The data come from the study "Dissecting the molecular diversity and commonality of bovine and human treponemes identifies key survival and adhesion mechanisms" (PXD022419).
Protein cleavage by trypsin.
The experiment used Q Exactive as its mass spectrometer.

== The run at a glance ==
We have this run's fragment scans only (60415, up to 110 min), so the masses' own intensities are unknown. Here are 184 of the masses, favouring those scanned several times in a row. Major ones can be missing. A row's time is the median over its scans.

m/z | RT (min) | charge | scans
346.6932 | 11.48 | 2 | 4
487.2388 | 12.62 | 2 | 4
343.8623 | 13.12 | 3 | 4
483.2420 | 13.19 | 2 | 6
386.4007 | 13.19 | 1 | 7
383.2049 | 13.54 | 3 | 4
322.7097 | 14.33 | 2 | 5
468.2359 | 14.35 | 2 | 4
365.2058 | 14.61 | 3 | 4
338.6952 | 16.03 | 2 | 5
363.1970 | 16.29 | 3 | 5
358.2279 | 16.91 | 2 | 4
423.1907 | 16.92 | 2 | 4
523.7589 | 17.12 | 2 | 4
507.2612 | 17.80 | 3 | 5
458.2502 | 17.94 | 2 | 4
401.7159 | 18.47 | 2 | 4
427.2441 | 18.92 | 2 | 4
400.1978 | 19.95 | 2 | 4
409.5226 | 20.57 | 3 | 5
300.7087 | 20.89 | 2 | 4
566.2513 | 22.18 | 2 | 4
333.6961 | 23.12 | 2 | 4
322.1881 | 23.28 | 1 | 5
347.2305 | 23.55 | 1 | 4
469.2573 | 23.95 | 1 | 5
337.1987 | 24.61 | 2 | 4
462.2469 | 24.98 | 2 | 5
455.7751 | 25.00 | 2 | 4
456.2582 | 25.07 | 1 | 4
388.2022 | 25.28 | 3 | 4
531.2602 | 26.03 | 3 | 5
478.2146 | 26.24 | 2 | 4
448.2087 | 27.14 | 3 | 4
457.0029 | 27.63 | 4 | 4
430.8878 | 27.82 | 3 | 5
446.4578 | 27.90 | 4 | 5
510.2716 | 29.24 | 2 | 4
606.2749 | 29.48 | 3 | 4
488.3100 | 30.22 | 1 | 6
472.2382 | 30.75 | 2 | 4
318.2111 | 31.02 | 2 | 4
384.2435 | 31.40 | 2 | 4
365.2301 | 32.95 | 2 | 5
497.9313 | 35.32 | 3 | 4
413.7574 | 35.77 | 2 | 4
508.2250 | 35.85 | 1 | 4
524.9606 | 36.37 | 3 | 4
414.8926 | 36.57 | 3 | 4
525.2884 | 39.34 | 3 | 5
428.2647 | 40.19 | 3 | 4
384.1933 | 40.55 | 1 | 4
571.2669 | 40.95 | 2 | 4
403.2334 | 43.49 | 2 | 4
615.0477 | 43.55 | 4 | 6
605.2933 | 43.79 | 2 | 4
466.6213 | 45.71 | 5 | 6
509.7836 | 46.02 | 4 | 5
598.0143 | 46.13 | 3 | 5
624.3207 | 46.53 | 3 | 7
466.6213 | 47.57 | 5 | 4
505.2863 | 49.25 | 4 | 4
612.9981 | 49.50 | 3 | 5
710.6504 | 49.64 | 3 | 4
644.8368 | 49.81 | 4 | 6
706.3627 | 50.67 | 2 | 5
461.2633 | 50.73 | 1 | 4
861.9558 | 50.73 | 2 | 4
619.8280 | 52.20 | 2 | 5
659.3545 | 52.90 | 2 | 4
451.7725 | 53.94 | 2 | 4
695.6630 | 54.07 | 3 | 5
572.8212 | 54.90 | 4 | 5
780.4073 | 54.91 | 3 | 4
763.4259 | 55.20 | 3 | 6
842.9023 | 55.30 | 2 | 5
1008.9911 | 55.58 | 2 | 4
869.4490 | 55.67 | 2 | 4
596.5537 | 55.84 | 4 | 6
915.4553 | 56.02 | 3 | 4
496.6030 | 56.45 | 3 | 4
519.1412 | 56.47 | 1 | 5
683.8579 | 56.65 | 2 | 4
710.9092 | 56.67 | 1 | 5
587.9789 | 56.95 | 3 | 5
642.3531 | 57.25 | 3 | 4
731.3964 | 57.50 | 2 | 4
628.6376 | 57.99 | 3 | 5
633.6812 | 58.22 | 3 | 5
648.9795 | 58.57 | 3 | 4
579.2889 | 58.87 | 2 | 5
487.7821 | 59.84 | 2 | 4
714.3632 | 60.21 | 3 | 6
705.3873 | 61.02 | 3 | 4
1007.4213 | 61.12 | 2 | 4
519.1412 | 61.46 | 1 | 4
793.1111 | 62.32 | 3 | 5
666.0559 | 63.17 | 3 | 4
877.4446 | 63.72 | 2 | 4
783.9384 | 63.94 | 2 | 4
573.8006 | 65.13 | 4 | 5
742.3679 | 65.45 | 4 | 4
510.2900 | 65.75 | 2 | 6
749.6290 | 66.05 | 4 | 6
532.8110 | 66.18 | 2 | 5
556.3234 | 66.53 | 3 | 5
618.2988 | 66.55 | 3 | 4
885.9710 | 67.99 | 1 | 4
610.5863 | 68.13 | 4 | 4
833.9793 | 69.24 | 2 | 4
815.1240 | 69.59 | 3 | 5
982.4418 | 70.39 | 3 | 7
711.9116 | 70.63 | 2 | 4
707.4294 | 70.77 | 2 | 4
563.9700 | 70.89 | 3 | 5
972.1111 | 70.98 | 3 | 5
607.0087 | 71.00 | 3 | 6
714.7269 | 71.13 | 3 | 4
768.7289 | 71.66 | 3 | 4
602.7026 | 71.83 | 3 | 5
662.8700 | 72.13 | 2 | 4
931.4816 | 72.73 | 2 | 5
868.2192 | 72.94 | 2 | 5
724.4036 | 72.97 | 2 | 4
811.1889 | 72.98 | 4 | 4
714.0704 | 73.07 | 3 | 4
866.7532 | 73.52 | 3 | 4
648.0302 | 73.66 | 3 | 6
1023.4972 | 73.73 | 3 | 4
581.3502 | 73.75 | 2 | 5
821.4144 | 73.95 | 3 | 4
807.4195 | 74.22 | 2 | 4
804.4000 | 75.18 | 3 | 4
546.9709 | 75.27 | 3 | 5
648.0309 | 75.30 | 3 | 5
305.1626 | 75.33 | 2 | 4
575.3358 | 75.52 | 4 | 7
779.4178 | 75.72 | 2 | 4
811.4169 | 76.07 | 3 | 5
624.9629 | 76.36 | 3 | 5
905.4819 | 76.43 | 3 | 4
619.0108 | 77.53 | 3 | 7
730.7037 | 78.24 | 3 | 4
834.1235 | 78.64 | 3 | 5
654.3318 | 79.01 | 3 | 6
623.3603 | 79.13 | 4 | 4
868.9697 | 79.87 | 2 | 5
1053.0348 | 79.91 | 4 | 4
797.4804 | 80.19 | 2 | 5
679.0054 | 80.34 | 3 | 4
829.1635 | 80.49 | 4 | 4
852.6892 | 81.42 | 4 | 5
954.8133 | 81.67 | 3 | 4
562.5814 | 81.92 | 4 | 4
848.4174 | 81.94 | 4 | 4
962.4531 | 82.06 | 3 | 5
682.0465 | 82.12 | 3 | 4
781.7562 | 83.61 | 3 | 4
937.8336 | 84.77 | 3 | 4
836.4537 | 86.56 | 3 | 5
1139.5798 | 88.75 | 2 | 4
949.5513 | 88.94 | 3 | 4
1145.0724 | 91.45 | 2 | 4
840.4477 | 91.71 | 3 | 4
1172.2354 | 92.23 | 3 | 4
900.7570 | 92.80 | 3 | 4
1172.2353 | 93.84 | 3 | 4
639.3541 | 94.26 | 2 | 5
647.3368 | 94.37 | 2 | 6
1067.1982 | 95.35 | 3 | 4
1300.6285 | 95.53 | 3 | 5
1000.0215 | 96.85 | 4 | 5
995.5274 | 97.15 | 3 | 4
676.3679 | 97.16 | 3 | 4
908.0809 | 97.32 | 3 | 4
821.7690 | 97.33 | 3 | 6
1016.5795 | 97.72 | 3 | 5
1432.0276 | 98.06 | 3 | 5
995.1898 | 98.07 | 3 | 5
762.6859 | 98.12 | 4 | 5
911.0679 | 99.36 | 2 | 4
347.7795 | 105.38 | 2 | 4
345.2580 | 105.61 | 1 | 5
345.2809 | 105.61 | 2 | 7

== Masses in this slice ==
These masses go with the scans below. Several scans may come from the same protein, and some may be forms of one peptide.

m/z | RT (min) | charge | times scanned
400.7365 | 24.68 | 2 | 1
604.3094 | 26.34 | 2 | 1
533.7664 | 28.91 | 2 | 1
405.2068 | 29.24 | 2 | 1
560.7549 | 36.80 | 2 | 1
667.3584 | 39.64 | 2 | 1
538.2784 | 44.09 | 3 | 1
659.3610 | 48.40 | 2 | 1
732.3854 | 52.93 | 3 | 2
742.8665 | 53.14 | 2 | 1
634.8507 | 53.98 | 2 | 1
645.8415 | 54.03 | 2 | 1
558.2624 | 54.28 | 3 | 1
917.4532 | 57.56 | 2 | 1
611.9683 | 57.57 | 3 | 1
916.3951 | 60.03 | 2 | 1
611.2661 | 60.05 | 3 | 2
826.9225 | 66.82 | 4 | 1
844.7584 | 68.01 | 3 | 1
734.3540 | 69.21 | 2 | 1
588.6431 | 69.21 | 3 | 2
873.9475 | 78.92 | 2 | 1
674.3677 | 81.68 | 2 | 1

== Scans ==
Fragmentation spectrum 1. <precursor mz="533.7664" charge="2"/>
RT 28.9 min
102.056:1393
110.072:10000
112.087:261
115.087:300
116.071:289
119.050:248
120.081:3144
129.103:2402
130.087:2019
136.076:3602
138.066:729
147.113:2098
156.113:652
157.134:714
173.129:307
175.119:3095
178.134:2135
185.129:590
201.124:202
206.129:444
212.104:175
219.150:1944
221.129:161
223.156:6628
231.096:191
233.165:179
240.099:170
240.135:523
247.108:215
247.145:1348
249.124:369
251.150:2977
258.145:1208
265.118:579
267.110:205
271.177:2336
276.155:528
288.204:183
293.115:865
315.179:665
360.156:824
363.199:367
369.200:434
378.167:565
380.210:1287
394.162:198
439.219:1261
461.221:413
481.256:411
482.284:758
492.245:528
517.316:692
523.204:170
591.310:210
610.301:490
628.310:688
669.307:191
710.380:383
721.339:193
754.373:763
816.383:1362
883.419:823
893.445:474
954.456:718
Labelled peaks:
- 110.072: imm H
- 223.156: a2
- 136.076: imm Y
- 120.081: imm F
- 251.150: b2
- 129.103: y1-H2O
- 147.113: y1
- 130.087: y1-NH3
- 102.056: imm E
- 816.383: y6
- 380.210: b3-H2O
- 439.219: y3
- 258.145: y2-H2O
- 293.115: EY internal
- 360.156: FTE-H2O internal
- 628.310: b5
- 265.118: EY-CO internal
- 378.167: FTE internal
- 276.155: y2
- 610.301: b5-H2O
- 481.256: b4-H2O
- 249.124: FT internal
- 394.162: TEY internal
- 669.307: y5
- 231.096: TE internal
- 523.204: TEYE internal
- 221.129: FT-CO internal
Sequence: HIFTEYEK
Chance of being right: 0.99
Next best: -

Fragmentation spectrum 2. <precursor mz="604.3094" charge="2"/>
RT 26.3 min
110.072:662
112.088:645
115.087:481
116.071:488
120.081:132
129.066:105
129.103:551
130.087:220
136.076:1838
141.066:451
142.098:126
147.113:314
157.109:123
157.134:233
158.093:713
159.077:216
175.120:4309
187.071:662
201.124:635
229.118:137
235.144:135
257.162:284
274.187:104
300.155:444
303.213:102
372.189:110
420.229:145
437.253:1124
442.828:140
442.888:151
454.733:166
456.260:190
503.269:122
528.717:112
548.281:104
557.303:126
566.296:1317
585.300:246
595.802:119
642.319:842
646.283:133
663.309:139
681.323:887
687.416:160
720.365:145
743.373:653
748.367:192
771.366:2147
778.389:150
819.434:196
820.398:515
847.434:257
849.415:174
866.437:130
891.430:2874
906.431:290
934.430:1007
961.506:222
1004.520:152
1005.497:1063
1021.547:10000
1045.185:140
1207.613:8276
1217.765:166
Labelled peaks:
- 1021.547: y8
- 1207.613: p
- 175.120: y1
- 891.430: y7-NH3
- 771.366: b7
- 136.076: imm Y
- 566.296: y4
- 437.253: y3
- 934.430: b8
- 681.323: y5
- 642.319: b6
- 158.093: y1-NH3
- 187.071: b2
- 743.373: a7
- 112.088: imm R-NH3
- 201.124: DI-CO internal
- 820.398: y6-NH3
- 300.155: b3
- 906.431: a8
- 257.162: y2-NH3
- 159.077: a2
- 456.260: DIAR internal
- 454.733: y7++
- 1004.520: y8-NH3
- 420.229: y3-NH3
- 663.309: y5-H2O
- 229.118: DI internal
- 157.109: y1-H2O
- 595.802: p-NH3++
- 548.281: y4-H2O
- 274.187: y2
Sequence: ADIARDEYVR
Chance of being right: 0.99
Next best: -

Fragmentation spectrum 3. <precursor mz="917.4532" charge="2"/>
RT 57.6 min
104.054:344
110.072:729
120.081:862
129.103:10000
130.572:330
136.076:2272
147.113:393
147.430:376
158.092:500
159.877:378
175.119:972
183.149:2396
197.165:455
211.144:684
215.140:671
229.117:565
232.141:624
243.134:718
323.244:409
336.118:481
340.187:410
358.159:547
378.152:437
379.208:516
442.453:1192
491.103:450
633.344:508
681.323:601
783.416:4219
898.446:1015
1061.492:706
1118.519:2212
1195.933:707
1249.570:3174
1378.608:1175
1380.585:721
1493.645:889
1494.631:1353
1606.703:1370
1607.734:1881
Labelled peaks:
- 783.416: y6
- 1249.570: y10
- 136.076: imm Y
- 1118.519: y9
- 1606.703: y13
- 1378.608: y11
- 898.446: y7
- 175.119: y1
- 1493.645: y12
- 120.081: imm F
- 1061.492: y8
- 211.144: b2-NH3
- 232.141: y2
- 229.117: LD internal
- 358.159: LDE internal
- 379.208: y3
- 158.092: y1-NH3
- 336.118: GYD internal
- 323.244: b3-H2O
- 104.054: imm M
Sequence: KVLDEMGYDYIQFGR
Chance of being right: 0.99
Next best: -

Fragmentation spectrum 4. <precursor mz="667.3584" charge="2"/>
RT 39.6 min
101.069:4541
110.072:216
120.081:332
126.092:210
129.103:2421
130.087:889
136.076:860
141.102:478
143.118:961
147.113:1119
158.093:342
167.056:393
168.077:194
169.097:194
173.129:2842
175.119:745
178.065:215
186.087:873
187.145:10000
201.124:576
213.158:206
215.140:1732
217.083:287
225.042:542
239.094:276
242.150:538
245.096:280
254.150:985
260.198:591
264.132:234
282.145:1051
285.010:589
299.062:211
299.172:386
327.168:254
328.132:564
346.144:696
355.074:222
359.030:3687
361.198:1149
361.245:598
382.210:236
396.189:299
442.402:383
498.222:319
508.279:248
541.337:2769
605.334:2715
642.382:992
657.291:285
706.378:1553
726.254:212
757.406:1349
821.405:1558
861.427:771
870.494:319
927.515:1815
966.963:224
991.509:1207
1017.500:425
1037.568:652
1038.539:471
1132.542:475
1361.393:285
Labelled peaks:
- 187.145: a2
- 101.069: imm Q
- 541.337: y5-CH4SO
- 605.334: y5
- 129.103: y1-H2O
- 927.515: y9-CH4SO
- 215.140: b2
- 821.405: y7
- 706.378: y6
- 757.406: y7-CH4SO
- 991.509: y9
- 147.113: y1
- 642.382: y6-CH4SO
- 130.087: y1-NH3
- 346.144: TPM(+15.99) internal
- 361.245: y3
- 260.198: y2
- 328.132: TPM(+15.99)-H2O internal
- 299.172: LQG internal
- 870.494: y8-CH4SO
- 508.279: y4
- 382.210: b4-H2O
Sequence: TLQGIDTPM(+15.99)TIK
Chance of being right: 0.99
Next best: -

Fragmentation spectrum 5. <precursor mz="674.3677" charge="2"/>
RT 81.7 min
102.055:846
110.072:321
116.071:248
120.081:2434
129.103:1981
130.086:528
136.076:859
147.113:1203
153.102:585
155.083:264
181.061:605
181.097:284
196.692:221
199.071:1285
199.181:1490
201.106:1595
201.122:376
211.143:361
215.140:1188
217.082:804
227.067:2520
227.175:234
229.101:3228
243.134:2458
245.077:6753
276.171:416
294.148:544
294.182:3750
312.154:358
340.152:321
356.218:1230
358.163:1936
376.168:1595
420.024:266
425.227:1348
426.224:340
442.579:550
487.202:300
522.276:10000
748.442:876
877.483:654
Labelled peaks:
- 522.276: y4
- 245.077: b2
- 294.182: y2
- 229.101: PM internal
- 227.067: b2-H2O
- 243.134: IE internal
- 120.081: imm F
- 129.103: y1-H2O
- 358.163: b3
- 201.106: PM-CO internal
- 376.168: PMF internal
- 199.181: LI-CO internal
- 425.227: y3
- 356.218: LIE internal
- 147.113: y1
- 215.140: IE-CO internal
- 748.442: y6
- 102.055: a1
- 217.082: a2
- 877.483: y7
- 130.086: y1-NH3
- 276.171: y2-H2O
- 211.143: LP internal
- 340.152: b3-H2O
- 227.175: LI internal
Sequence: EDLIELLPMFK
Chance of being right: 0.99
Next best: -

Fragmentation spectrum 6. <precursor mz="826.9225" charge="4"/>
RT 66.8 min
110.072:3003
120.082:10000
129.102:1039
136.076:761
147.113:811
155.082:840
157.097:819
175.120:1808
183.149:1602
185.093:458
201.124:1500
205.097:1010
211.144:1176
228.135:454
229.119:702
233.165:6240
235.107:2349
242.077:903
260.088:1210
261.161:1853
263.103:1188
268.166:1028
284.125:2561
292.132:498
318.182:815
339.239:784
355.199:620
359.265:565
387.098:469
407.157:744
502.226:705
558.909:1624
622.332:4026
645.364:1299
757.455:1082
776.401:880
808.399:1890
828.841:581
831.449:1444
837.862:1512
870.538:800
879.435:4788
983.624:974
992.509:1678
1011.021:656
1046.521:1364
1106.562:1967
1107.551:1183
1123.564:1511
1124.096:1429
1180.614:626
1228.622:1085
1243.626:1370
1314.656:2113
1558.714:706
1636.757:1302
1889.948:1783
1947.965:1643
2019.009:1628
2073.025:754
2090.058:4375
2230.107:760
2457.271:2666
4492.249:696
Labelled peaks:
- 120.082: imm F
- 233.165: a2
- 879.435: y9
- 2090.058: y21
- 622.332: y6
- 110.072: imm H
- 1314.656: y13
- 1106.562: y11
- 808.399: y8
- 261.161: b2
- 175.120: y1
- 992.509: y10
- 1947.965: y19
- 2019.009: y20
- 183.149: PL-CO internal
- 1123.564: y23++
- 201.124: DL-CO internal
- 1243.626: y12
- 260.088: GSD internal
- 211.144: PL internal
- 129.102: GV-CO internal
- 268.166: PLG internal
- 205.097: FG internal
- 242.077: GSD-H2O internal
- 155.082: GP internal
- 157.097: GV internal
- 318.182: b3
- 136.076: imm Y
- 2073.025: y21-NH3
- 407.157: FGSD internal
- 502.226: b5-H2O
- 229.119: DL internal
- 355.199: SPLG internal
- 292.132: FGS internal
- 185.093: SP internal
- 228.135: NI internal
Sequence: IFGSDLESPLGVAAGPHTQLAHNIAADYVGGAR
Chance of being right: 0.90
Next best: -

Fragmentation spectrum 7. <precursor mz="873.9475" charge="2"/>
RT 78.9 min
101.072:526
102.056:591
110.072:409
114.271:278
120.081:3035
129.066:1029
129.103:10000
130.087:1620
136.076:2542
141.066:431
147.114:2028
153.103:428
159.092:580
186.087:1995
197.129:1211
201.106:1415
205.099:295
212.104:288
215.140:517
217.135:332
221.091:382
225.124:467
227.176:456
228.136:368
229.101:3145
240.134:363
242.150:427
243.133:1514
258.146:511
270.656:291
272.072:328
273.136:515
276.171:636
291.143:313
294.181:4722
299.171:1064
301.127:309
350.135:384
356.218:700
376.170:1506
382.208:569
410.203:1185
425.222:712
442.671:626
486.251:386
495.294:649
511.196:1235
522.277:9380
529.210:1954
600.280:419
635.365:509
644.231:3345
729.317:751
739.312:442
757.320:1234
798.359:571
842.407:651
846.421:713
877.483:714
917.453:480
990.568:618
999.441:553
Relative to scan 5, this peptide measures about 399.16 Da heavier. Shared peaks include scan 5's y1, y2, y3, y4 and y7. Moved by the same mass: that scan's b2 to 644.231 (b5 here), b3 to 757.320 (b6 here).
Labelled peaks:
- 129.103: y1-H2O
- 522.277: y4
- 294.181: y2
- 644.231: b5
- 229.101: PM internal
- 120.081: imm F
- 147.114: y1
- 529.210: b4
- 130.087: y1-NH3
- 243.133: IE internal
- 376.170: PMF internal
- 201.106: PM-CO internal
- 511.196: b4-H2O
- 757.320: b6
- 877.483: y7
- 425.222: y3
- 356.218: LIE internal
- 276.171: y2-H2O
- 990.568: y8
- 102.056: imm E
- 999.441: b8
- 101.072: imm Q
- 215.140: IE-CO internal
- 258.146: KE internal
- 635.365: y5
- 225.124: IE-H2O internal
- 227.176: LI internal
- 739.312: b6-H2O
- 240.134: KE-H2O internal
- 272.072: b2
Sequence: (-17.03)-QC(+57.02)KEDLIELLPMFK
Chance of being right: 0.99
Next best: -

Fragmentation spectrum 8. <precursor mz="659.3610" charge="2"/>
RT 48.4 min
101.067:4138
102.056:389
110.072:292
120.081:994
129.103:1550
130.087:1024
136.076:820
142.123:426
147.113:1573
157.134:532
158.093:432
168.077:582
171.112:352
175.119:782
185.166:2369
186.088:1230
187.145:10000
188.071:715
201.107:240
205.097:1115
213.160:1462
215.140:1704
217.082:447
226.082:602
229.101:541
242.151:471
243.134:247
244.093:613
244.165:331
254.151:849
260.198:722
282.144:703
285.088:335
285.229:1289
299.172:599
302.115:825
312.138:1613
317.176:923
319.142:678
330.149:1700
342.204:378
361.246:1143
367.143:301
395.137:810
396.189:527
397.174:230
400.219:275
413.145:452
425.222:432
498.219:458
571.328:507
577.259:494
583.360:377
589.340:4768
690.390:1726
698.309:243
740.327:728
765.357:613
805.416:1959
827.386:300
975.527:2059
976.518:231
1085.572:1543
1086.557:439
Relative to scan 4, this peptide measures about 15.99 Da lighter. Shared peaks include that scan's b2, y1, y2 and y3. Moved by the same mass: that scan's y5 to 589.340, y6 to 690.390, y7 to 805.416, y9 to 975.527.
Labelled peaks:
- 187.145: a2
- 589.340: y5
- 975.527: y9
- 805.416: y7
- 690.390: y6
- 215.140: b2
- 330.149: TPM internal
- 312.138: TPM-H2O internal
- 147.113: y1
- 129.103: y1-H2O
- 1085.572: y10-H2O
- 186.088: QG internal
- 361.246: y3
- 130.087: y1-NH3
- 260.198: y2
- 299.172: LQG internal
- 229.101: PM internal
- 571.328: y5-H2O
- 242.151: LQ internal
- 217.082: DT internal
- 1086.557: y10-NH3
- 158.093: QG-CO internal
- 171.112: GI internal
- 400.219: b4
- 201.107: PM-CO internal
Sequence: TLQGIDTPMTIK
Chance of being right: 0.99
Next best: -

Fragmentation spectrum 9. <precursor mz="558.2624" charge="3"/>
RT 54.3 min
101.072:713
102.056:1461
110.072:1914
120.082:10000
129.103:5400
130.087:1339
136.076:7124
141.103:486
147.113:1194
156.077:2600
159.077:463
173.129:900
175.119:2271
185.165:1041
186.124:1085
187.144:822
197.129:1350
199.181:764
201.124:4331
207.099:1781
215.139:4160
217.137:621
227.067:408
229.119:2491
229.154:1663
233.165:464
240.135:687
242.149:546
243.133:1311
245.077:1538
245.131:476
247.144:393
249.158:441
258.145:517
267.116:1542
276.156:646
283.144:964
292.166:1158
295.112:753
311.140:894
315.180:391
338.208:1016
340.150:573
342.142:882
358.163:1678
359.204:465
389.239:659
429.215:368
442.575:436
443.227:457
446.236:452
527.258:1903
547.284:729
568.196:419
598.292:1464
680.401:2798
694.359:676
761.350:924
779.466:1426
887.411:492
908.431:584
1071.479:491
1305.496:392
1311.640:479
Labelled peaks:
- 120.082: imm F
- 136.076: imm Y
- 201.124: DI-CO internal
- 215.139: a2
- 156.077: y1
- 229.119: DI internal
- 110.072: imm H
- 527.258: y5
- 358.163: b3
- 267.116: MY-CO internal
- 245.077: ED internal
- 598.292: y6
- 102.056: imm E
- 243.133: b2
- 186.124: GK internal
- 283.144: YF-CO internal
- 761.350: y7
- 311.140: YF internal
- 342.142: y3
- 295.112: MY internal
- 217.137: IM-CO internal
- 908.431: y8
- 340.150: b3-H2O
- 1071.479: y9
- 245.131: IM internal
- 227.067: ED-H2O internal
Sequence: LEDIMYFYAGKGEH
Chance of being right: 0.99
Next best: -

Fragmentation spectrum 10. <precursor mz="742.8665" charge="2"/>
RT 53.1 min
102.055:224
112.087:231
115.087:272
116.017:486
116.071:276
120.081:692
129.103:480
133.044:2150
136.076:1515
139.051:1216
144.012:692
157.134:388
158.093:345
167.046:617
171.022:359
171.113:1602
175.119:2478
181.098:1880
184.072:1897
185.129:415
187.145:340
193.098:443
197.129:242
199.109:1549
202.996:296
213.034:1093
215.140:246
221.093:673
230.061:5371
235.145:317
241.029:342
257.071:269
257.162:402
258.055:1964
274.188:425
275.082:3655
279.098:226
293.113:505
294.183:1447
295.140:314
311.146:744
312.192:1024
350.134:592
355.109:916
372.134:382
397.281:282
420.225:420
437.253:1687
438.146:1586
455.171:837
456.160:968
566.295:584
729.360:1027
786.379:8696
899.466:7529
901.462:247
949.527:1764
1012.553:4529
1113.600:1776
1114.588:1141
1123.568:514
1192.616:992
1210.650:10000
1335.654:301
Labelled peaks:
- 1210.650: y10
- 786.379: y6
- 899.466: y7
- 1012.553: y8
- 275.082: b2
- 175.119: y1
- 133.044: a1
- 258.055: b2-NH3
- 181.098: PT-H2O internal
- 1113.600: y9
- 437.253: y3
- 171.113: LG internal
- 199.109: PT internal
- 136.076: imm Y
- 294.183: PTL-H2O internal
- 729.360: y5
- 312.192: PTL internal
- 456.160: b4-NH3
- 355.109: b3-NH3
- 455.171: b4-H2O
- 221.093: GY internal
- 350.134: GYE internal
- 566.295: y4
- 293.113: YE internal
- 193.098: GY-CO internal
- 274.188: y2
- 420.225: y3-NH3
- 257.162: y2-NH3
- 372.134: b3
- 158.093: y1-NH3
- 187.145: TL-CO internal
- 257.071: b2-H2O
- 215.140: TL internal
- 197.129: TL-H2O internal
- 112.087: imm R-NH3
- 102.055: imm E
Sequence: C(+57.02)NPTLLGYEYVR
Chance of being right: 0.99
Next best: -

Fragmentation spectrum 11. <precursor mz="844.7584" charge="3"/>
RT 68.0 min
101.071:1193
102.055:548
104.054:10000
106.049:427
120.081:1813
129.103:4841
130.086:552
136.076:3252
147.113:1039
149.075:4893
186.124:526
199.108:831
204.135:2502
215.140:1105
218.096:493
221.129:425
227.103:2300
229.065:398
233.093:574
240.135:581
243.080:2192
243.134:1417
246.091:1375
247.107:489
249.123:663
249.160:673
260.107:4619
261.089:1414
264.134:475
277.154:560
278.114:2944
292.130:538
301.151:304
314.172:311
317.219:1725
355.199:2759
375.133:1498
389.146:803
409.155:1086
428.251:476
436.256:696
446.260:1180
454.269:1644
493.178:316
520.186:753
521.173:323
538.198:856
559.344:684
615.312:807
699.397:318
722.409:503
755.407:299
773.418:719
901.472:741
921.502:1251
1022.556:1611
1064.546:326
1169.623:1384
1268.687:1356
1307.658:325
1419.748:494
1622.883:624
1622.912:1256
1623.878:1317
Labelled peaks:
- 104.054: imm M
- 129.103: y1-H2O
- 260.107: b2
- 136.076: imm Y
- 278.114: YN internal
- 355.199: PEK internal
- 204.135: y2
- 227.103: PE internal
- 243.080: b2-NH3
- 120.081: imm F
- 317.219: y3
- 454.269: PEKV internal
- 1022.556: y9
- 375.133: NME internal
- 243.134: EI internal
- 261.089: ME internal
- 1169.623: y10
- 246.091: NM internal
- 1268.687: y11
- 921.502: y8
- 101.071: imm Q
- 446.260: y4
- 215.140: EI-CO internal
- 409.155: YNM internal
- 147.113: y1
- 538.198: YNME internal
- 199.108: PE-CO internal
- 520.186: b4-NH3
- 559.344: y5
- 249.160: YL-CO internal
- 249.123: FT internal
- 1622.883: y14
- 277.154: YL internal
- 130.086: y1-NH3
- 102.055: imm E
- 292.130: QY internal
- 186.124: y2-H2O
- 722.409: y6
- 218.096: NM-CO internal
- 428.251: y4-H2O
- 264.134: QY-CO internal
- 221.129: FT-CO internal
- 301.151: TAQ internal
Sequence: MQYNMEIPEKVFTAQYLELGK
Chance of being right: 0.99
Next best: -

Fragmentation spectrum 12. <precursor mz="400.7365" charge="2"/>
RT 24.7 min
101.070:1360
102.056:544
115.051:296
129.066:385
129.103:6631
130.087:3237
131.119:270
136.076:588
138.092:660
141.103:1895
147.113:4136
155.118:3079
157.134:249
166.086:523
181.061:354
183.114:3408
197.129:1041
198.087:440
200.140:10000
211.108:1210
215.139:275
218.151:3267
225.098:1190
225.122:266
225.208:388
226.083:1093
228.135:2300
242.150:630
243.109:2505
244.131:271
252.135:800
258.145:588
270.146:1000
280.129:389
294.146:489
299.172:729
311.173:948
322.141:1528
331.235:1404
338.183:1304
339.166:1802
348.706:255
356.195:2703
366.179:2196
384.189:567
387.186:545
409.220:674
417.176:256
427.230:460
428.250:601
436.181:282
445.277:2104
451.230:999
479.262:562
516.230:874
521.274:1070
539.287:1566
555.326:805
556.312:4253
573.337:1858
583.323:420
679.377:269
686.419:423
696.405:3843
Labelled peaks:
- 200.140: a2
- 129.103: y1-H2O
- 556.312: y5-NH3
- 147.113: y1
- 218.151: y2
- 130.087: y1-NH3
- 356.195: b3
- 243.109: QN internal
- 228.135: b2
- 445.277: y4
- 573.337: y5
- 339.166: b3-NH3
- 331.235: y3
- 101.070: imm Q
- 338.183: b3-H2O
- 211.108: b2-NH3
- 555.326: a5
- 299.172: NLA internal
- 242.150: LQ internal
- 428.250: y4-NH3
- 427.230: QNLA internal
- 686.419: y6
- 583.323: b5
Sequence: NLQNLAK
Chance of being right: 0.99
Next best: -

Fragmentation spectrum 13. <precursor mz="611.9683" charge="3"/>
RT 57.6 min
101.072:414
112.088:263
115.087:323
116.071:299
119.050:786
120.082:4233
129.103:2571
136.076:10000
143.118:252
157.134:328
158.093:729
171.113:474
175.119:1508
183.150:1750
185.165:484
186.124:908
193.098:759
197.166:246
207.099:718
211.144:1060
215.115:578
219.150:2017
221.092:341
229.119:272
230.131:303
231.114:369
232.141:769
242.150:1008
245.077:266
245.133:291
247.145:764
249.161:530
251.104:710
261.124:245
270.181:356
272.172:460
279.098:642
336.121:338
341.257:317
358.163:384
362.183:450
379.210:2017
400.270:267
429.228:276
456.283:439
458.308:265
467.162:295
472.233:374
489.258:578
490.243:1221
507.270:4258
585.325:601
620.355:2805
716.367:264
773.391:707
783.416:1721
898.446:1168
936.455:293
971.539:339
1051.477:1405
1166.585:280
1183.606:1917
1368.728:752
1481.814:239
The same neutral mass as scan 3, in a different charge state and at about the same time. Recurring here: scan 3's y1, y2, y3, y6 and y7.
Labelled peaks:
- 136.076: imm Y
- 507.270: y4
- 120.082: imm F
- 620.355: y5
- 379.210: y3
- 783.416: y6
- 175.119: y1
- 1051.477: b9
- 490.243: y4-NH3
- 898.446: y7
- 211.144: b2-NH3
- 242.150: IQ internal
- 232.141: y2
- 193.098: GY-CO internal
- 158.093: y1-NH3
- 251.104: YD-CO internal
- 773.391: b7
- 279.098: YD internal
- 585.325: b5
- 215.115: y2-NH3
- 489.258: y4-H2O
- 362.183: y3-NH3
- 456.283: b4
- 101.072: imm Q
- 358.163: LDE internal
- 221.092: GY internal
- 336.121: GYD internal
- 341.257: b3
- 467.162: MGYD internal
- 936.455: b8
- 229.119: LD internal
- 245.077: DE internal
- 716.367: b6
- 112.088: imm R-NH3
Sequence: KVLDEMGYDYIQFGR
Chance of being right: 0.99
Next best: -
Probable co-eluting peptide: FVYPLVGLAIGKPDENTQVKPR/4 at m/z 611.10, with b2 247.145, y2 272.172, y3 400.270, y10 1183.606, y12 1368.728, y13 1481.814

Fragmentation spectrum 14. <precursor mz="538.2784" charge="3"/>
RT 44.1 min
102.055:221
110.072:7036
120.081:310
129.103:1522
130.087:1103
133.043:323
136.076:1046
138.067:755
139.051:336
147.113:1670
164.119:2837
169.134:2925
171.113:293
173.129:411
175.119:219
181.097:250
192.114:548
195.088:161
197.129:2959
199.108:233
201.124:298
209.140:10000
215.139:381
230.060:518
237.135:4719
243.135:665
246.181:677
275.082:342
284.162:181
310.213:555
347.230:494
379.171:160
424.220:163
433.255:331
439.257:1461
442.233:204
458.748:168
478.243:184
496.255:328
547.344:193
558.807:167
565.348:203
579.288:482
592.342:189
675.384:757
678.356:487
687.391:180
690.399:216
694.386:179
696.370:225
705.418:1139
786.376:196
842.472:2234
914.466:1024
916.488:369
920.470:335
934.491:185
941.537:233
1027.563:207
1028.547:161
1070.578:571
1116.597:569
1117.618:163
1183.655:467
Against scan 10, this peptide measures about 128.09 Da heavier. Shared peaks include that scan's b2. Moved by the same mass: scan 10's y3 to 565.348 (y4 here), y4 to 694.386 (y5 here), y6 to 914.466 (y7 here), y7 to 1027.563 (y8 here).
Labelled peaks:
- 147.113: y1
- 129.103: y1-H2O
- 130.087: y1-NH3
- 136.076: imm Y
- 914.466: y7
- 275.082: b2
- 133.043: a1
- 102.055: imm E
- 1027.563: y8
- 565.348: y4
- 694.386: y5
Sequence: C(+57.02)NPTLLGYEYVRK
Chance of being right: 0.70
Next best: -

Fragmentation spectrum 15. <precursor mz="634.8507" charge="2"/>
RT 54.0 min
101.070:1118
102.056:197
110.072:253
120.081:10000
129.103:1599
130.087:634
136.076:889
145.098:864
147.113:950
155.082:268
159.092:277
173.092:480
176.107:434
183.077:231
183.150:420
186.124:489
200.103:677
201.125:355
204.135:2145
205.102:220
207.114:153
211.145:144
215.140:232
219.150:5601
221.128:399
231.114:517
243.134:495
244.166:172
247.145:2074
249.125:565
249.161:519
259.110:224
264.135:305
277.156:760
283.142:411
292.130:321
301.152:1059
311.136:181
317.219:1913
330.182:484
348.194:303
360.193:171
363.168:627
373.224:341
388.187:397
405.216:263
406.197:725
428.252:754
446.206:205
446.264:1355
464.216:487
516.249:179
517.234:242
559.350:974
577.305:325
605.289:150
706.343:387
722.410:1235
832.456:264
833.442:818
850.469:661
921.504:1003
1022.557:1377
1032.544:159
Against scan 11, this peptide measures about 1263.57 Da lighter. The peaks in common include scan 11's y1, y2, y3, y4, y5, y6, y8 and y9.
Labelled peaks:
- 120.081: imm F
- 219.150: a2
- 204.135: y2
- 247.145: b2
- 317.219: y3
- 129.103: y1-H2O
- 1022.557: y9
- 446.264: y4
- 722.410: y6
- 301.152: TAQ internal
- 921.504: y8
- 559.350: y5
- 147.113: y1
- 136.076: imm Y
- 145.098: TA-CO internal
- 833.442: y7-NH3
- 277.156: YL internal
- 428.252: y4-H2O
- 406.197: YLE internal
- 200.103: AQ internal
- 850.469: y7
- 130.087: y1-NH3
- 363.168: AQY internal
- 249.125: FT internal
- 249.161: YL-CO internal
- 231.114: FT-H2O internal
- 243.134: LE internal
- 186.124: y2-H2O
- 464.216: TAQY internal
- 330.182: b3-H2O
- 173.092: TA internal
- 283.142: TAQ-H2O internal
- 221.128: FT-CO internal
- 388.187: YLE-H2O internal
- 292.130: QY internal
- 264.135: QY-CO internal
- 348.194: b3
- 155.082: TA-H2O internal
- 832.456: y7-H2O
- 405.216: QYL internal
- 215.140: LE-CO internal
- 102.056: imm E
Sequence: VFTAQYLELGK
Chance of being right: 0.99
Next best: -

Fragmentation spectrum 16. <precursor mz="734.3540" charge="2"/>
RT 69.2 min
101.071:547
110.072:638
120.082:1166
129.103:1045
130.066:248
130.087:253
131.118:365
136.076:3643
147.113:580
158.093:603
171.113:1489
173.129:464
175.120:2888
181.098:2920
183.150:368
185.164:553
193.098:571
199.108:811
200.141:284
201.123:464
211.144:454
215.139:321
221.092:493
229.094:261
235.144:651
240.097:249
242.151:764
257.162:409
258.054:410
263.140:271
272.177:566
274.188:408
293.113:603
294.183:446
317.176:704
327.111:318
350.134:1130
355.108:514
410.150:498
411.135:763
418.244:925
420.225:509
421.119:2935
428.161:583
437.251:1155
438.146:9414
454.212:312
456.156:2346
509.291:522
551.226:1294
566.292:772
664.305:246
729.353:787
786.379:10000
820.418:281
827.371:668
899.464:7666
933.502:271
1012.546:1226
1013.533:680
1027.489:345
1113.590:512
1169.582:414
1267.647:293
Compared with scan 10, this peptide measures about 17.02 Da lighter. Recurring here: that scan's y2, y3, y4, y5, y6, y7, y8 and y9. Shifted by that mass: that scan's b2 to 258.054, b3 to 355.108.
Labelled peaks:
- 786.379: y6
- 438.146: b4-H2O
- 899.464: y7
- 136.076: imm Y
- 181.098: PT-H2O internal
- 175.120: y1
- 456.156: b4
- 171.113: LG internal
- 551.226: b5-H2O
- 1012.546: y8
- 437.251: y3
- 350.134: GYE internal
- 199.108: PT internal
- 729.353: y5
- 566.292: y4
- 235.144: YV-CO internal
- 293.113: YE internal
- 158.093: y1-NH3
- 428.161: a4
- 193.098: GY-CO internal
- 355.108: b3
- 1113.590: y9
- 420.225: y3-NH3
- 221.092: GY internal
- 258.054: b2
- 257.162: y2-NH3
- 274.188: y2
- 215.139: TL internal
- 327.111: a3
- 263.140: YV internal
- 664.305: b6-H2O
Sequence: C(+57.02)N(-17.03)PTLLGYEYVR
Chance of being right: 0.75
Next best: -

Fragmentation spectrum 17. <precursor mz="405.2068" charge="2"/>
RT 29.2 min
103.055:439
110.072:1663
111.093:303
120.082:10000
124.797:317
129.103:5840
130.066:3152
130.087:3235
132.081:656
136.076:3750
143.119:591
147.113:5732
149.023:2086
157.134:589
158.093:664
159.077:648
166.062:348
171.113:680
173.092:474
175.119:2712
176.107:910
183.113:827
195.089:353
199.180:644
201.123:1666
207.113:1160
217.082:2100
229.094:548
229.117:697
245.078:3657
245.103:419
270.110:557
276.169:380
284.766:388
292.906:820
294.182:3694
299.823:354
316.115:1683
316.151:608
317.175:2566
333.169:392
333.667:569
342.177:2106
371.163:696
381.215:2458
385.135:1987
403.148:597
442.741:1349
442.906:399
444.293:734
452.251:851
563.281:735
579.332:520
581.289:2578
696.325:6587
Labelled peaks:
- 120.082: imm F
- 696.325: y6
- 129.103: y1-H2O
- 147.113: y1
- 294.182: y2
- 245.078: DE internal
- 130.087: y1-NH3
- 581.289: y5
- 381.215: y3
- 217.082: DE-CO internal
- 316.115: DEA internal
- 201.123: a2
- 452.251: y4
- 563.281: y5-H2O
- 229.117: b2
- 159.077: AS internal
- 403.148: DEAS internal
- 276.169: y2-H2O
Sequence: IDEASFK
Chance of being right: 0.99
Next best: -

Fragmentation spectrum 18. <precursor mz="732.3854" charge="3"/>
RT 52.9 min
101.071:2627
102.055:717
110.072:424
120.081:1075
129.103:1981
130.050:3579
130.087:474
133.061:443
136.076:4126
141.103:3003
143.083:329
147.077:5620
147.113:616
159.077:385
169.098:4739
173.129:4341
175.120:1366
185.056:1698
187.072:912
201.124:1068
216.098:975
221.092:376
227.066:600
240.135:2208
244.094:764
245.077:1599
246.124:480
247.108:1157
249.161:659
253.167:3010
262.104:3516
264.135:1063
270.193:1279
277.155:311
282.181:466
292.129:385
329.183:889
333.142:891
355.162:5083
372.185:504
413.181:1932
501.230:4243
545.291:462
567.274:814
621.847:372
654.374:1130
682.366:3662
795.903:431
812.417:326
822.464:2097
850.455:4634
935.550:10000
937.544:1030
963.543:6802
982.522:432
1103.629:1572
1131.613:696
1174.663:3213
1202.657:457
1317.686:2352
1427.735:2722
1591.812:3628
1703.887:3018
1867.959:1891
Labelled peaks:
- 173.129: a2
- 136.076: imm Y
- 1703.887: y14
- 1427.735: y12
- 101.071: imm Q
- 175.120: y1
- 270.193: y2-H2O
- 201.124: b2
- 329.183: b3
- 102.055: imm E
- 545.291: y4
- 982.522: y8-NH3
- 795.903: y13++
- 812.417: y6-NH3
Sequence: TVQYLYGEELGIQRPC(+57.02)IR
Chance of being right: 0.90
Next best: -

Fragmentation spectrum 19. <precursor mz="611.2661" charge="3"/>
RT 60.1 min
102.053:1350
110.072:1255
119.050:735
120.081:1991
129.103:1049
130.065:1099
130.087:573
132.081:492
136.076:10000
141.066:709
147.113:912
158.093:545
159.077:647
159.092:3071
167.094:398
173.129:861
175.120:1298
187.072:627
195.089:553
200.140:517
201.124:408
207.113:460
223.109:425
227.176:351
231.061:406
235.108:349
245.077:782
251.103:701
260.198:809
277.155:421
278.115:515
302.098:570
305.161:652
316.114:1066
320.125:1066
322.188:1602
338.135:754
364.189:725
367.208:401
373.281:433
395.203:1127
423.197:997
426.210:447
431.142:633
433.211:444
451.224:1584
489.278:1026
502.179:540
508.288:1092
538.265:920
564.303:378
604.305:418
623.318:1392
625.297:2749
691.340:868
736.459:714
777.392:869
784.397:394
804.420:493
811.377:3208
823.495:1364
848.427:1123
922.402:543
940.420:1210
Labelled peaks:
- 136.076: imm Y
- 811.377: y6
- 159.092: imm W
- 625.297: y5
- 120.081: imm F
- 322.188: y2
- 175.120: y1
- 940.420: y7
- 316.114: DEA internal
- 538.265: y4
- 245.077: DE internal
- 305.161: y2-NH3
- 159.077: a2
- 431.142: b4
- 187.072: b2
- 302.098: b3
- 158.093: y1-NH3
- 922.402: y7-H2O
- 502.179: b5
- 278.115: YN internal
- 207.113: AY-CO internal
- 231.061: DD internal
- 235.108: AY internal
Sequence: ADDEAYNIEWSSEFR
Chance of being right: 0.99
Next best: -
Probable co-eluting peptide: SIGHIDPGAYSSYLIIK/3 at m/z 612.00, with y1 147.113, b2 201.124, y2 260.198, y3 373.281, b4 395.203, b5 508.288, b6 623.318, y6 736.459, b8 777.392, y7 823.495, b9 848.427

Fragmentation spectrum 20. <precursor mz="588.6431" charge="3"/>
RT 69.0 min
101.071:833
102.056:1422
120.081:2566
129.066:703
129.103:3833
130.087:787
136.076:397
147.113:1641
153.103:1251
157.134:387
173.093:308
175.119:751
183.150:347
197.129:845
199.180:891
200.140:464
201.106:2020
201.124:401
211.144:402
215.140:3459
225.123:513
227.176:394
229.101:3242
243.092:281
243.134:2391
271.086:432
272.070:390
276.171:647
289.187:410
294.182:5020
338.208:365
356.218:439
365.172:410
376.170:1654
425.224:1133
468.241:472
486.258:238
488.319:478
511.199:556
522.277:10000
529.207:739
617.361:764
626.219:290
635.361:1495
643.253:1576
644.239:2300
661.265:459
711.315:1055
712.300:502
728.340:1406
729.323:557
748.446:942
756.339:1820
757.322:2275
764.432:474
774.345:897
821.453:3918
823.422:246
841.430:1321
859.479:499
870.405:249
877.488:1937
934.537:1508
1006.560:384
Relative to scan 7, the neutral mass is about 17.03 Da heavier. Shared peaks include scan 7's y1, y2, y3, y4, y5 and y7. Shifted by that mass: that scan's b5 to 661.265, b6 to 774.345.
Labelled peaks:
- 522.277: y4
- 294.182: y2
- 129.103: y1-H2O
- 229.101: PM internal
- 120.081: imm F
- 644.239: b5-NH3
- 757.322: b6-NH3
- 201.106: PM-CO internal
- 877.488: y7
- 756.339: b6-H2O
- 376.170: PMF internal
- 147.113: y1
- 643.253: b5-H2O
- 635.361: y5
- 102.056: imm E
- 425.224: y3
- 748.446: y6
- 774.345: b6
- 199.180: LI-CO internal
- 101.071: a1
- 130.087: y1-NH3
- 529.207: b4-NH3
- 276.171: y2-H2O
- 859.479: y7-H2O
- 661.265: b5
- 271.086: b2-H2O
- 211.144: LP internal
- 227.176: LI internal
- 272.070: b2-NH3
- 183.150: LP-CO internal
- 870.405: b7-NH3
- 486.258: KEDL internal
Sequence: QC(+57.02)KEDLIELLPMFK
Chance of being right: 0.99
Next best: -
Probable co-eluting peptide: ELIGFESLLR/2 at m/z 588.84, with y1 175.119, b2 243.134, b3 356.218, y4 488.319, y5 617.361, y6 764.432, y7 821.453, y8 934.537

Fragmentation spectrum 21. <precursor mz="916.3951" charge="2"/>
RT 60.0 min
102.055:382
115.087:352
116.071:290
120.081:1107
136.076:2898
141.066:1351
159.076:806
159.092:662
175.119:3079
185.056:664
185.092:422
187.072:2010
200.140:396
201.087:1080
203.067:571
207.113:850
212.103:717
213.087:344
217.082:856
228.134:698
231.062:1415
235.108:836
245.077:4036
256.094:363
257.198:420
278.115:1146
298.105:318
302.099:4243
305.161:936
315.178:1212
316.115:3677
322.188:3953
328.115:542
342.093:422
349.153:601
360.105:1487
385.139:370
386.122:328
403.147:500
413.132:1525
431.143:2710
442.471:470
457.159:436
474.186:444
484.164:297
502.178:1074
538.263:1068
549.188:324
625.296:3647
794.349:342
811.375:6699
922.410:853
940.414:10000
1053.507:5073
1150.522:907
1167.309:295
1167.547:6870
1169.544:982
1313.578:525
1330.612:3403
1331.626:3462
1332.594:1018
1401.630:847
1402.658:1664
Same neutral mass as scan 19, in a different charge state and at about the same time. Shared peaks include that scan's b4, b5, y1, y2, y4, y5, y6 and y7.
Labelled peaks:
- 940.414: y7
- 1167.547: y9
- 811.375: y6
- 1053.507: y8
- 302.099: b3
- 245.077: DE internal
- 322.188: y2
- 316.115: DEA internal
- 625.296: y5
- 1331.626: y10 isotope
- 1330.612: y10
- 175.119: y1
- 136.076: imm Y
- 431.143: b4
- 187.072: b2
- 413.132: b4-H2O
- 360.105: DDE internal
- 231.062: DD internal
- 278.115: YN internal
- 120.081: imm F
- 201.087: EA internal
- 502.178: b5
- 538.263: y4
- 305.161: y2-NH3
- 1150.522: y9-NH3
- 217.082: SE internal
- 922.410: y7-H2O
- 207.113: AY-CO internal
- 235.108: AY internal
- 159.076: a2
- 228.134: NI internal
- 159.092: imm W
- 349.153: AYN internal
- 203.067: DD-CO internal
- 1313.578: y10-NH3
- 403.147: a4
- 474.186: a5
- 342.093: DDE-H2O internal
- 200.140: NI-CO internal
- 102.055: imm E
- 794.349: y6-NH3
- 298.105: DEA-H2O internal
- 484.164: b5-H2O
Sequence: ADDEAYNIEWSSEFR
Chance of being right: 0.99
Next best: -

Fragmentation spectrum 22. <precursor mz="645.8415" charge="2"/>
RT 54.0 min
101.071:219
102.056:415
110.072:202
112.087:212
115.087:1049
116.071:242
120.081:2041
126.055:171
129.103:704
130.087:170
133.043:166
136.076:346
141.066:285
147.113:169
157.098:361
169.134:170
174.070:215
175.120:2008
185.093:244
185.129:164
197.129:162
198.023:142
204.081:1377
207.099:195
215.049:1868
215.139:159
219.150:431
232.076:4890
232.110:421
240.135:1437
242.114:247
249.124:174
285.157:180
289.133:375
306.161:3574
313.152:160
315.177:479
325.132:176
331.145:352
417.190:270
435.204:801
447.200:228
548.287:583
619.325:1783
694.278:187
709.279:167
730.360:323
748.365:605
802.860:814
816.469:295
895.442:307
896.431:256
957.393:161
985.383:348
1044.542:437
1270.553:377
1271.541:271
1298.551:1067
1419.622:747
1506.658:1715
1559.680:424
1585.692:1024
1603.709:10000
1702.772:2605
Labelled peaks: no ion series assigned
Sequence: none found

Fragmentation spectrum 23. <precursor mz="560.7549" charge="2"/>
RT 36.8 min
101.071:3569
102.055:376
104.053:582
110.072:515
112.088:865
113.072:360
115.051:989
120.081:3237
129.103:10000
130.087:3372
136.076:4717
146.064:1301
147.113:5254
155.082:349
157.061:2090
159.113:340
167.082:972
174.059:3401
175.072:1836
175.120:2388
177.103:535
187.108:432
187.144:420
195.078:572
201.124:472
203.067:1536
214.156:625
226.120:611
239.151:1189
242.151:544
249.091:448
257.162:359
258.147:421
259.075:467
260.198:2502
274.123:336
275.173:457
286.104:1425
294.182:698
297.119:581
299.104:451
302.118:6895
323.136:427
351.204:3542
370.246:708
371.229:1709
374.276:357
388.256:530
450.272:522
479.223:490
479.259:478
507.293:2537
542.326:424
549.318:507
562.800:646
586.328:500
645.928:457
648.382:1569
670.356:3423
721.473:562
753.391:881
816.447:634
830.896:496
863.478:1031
Labelled peaks:
- 129.103: y1-H2O
- 147.113: y1
- 136.076: imm Y
- 351.204: y3
- 670.356: y6
- 130.087: y1-NH3
- 120.081: imm F
- 507.293: y5
- 175.072: a2
- 203.067: b2
- 286.104: b3-H2O
- 753.391: y7-CH4SO
- 294.182: y2
- 104.053: imm M
- 450.272: y4
Sequence: SDTM(+15.99)YGVGFK
Chance of being right: 0.99
Next best: -

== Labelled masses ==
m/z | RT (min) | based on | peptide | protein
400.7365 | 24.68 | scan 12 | NLQNLAK | Selenate reductase (A0AAE6IV61)
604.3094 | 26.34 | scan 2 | ADIARDEYVR | Selenate reductase (A0AAE6IV61)
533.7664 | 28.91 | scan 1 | HIFTEYEK | Selenate reductase (A0AAE6IV61)
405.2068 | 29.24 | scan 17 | IDEASFK | ABC transporter ATP-binding protein (A0A0B7GZ22)
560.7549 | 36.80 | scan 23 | SDTM(+15.99)YGVGFK | Selenate reductase (A0AAE6IV61)
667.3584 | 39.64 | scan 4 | TLQGIDTPM(+15.99)TIK | Outer membrane lipoprotein-sorting protein (A0AAE6ITR9)
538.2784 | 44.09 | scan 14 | C(+57.02)NPTLLGYEYVRK (uncertain) | Selenate reductase (A0AAE6IV61), if the peptide is right
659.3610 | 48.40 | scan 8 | TLQGIDTPMTIK | Outer membrane lipoprotein-sorting protein (A0AAE6ITR9)
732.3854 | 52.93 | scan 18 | TVQYLYGEELGIQRPC(+57.02)IR | Selenate reductase (A0AAE6IV61)
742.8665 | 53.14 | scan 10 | C(+57.02)NPTLLGYEYVR | Selenate reductase (A0AAE6IV61)
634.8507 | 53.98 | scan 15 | VFTAQYLELGK | Outer membrane lipoprotein-sorting protein (A0AAE6ITR9)
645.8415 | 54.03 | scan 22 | unknown | -
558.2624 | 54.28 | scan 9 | LEDIMYFYAGKGEH | ABC transporter ATP-binding protein (A0A0B7GZ22)
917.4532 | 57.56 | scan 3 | KVLDEMGYDYIQFGR | Selenate reductase (A0AAE6IV61)
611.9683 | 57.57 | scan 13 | KVLDEMGYDYIQFGR | Selenate reductase (A0AAE6IV61)
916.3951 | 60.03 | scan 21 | ADDEAYNIEWSSEFR | Selenate reductase (A0AAE6IV61)
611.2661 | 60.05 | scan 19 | ADDEAYNIEWSSEFR | Selenate reductase (A0AAE6IV61)
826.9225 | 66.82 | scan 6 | IFGSDLESPLGVAAGPHTQLAHNIAADYVGGAR | Selenate reductase (A0AAE6IV61)
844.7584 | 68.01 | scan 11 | MQYNMEIPEKVFTAQYLELGK | Outer membrane lipoprotein-sorting protein (A0AAE6ITR9)
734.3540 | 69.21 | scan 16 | C(+57.02)N(-17.03)PTLLGYEYVR (uncertain) | Selenate reductase (A0AAE6IV61), if the peptide is right
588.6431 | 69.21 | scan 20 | QC(+57.02)KEDLIELLPMFK | Selenate reductase (A0AAE6IV61)
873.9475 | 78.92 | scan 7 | (-17.03)-QC(+57.02)KEDLIELLPMFK | Selenate reductase (A0AAE6IV61)
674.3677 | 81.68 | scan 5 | EDLIELLPMFK | Selenate reductase (A0AAE6IV61)

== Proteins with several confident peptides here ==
- Scans 1, 2, 3, 5, 6, 7, 10, 12, 13, 18, 19, 20, 21 and 23: 11 peptides of Selenate reductase (FUT82_13445, A0AAE6IV61, Treponema phagedenis). These scans cover residues 2-11, 16-23, 44-76, 82-124, 180-193, 243-269 and 287-293 of its 560 residues. Scans 14 and 16 may belong here too.
- Scans 4, 8, 11 and 15: 3 peptides of Outer membrane lipoprotein-sorting protein (FUT82_07070, A0AAE6ITR9, Treponema phagedenis). These scans cover residues 209-220 and 237-257 of its 257 residues.
- Scans 9 and 17: 2 peptides of ABC transporter ATP-binding protein (FUT82_10390, A0A0B7GZ22, Treponema phagedenis). These scans cover residues 230-236 and 275-288 of its 288 residues.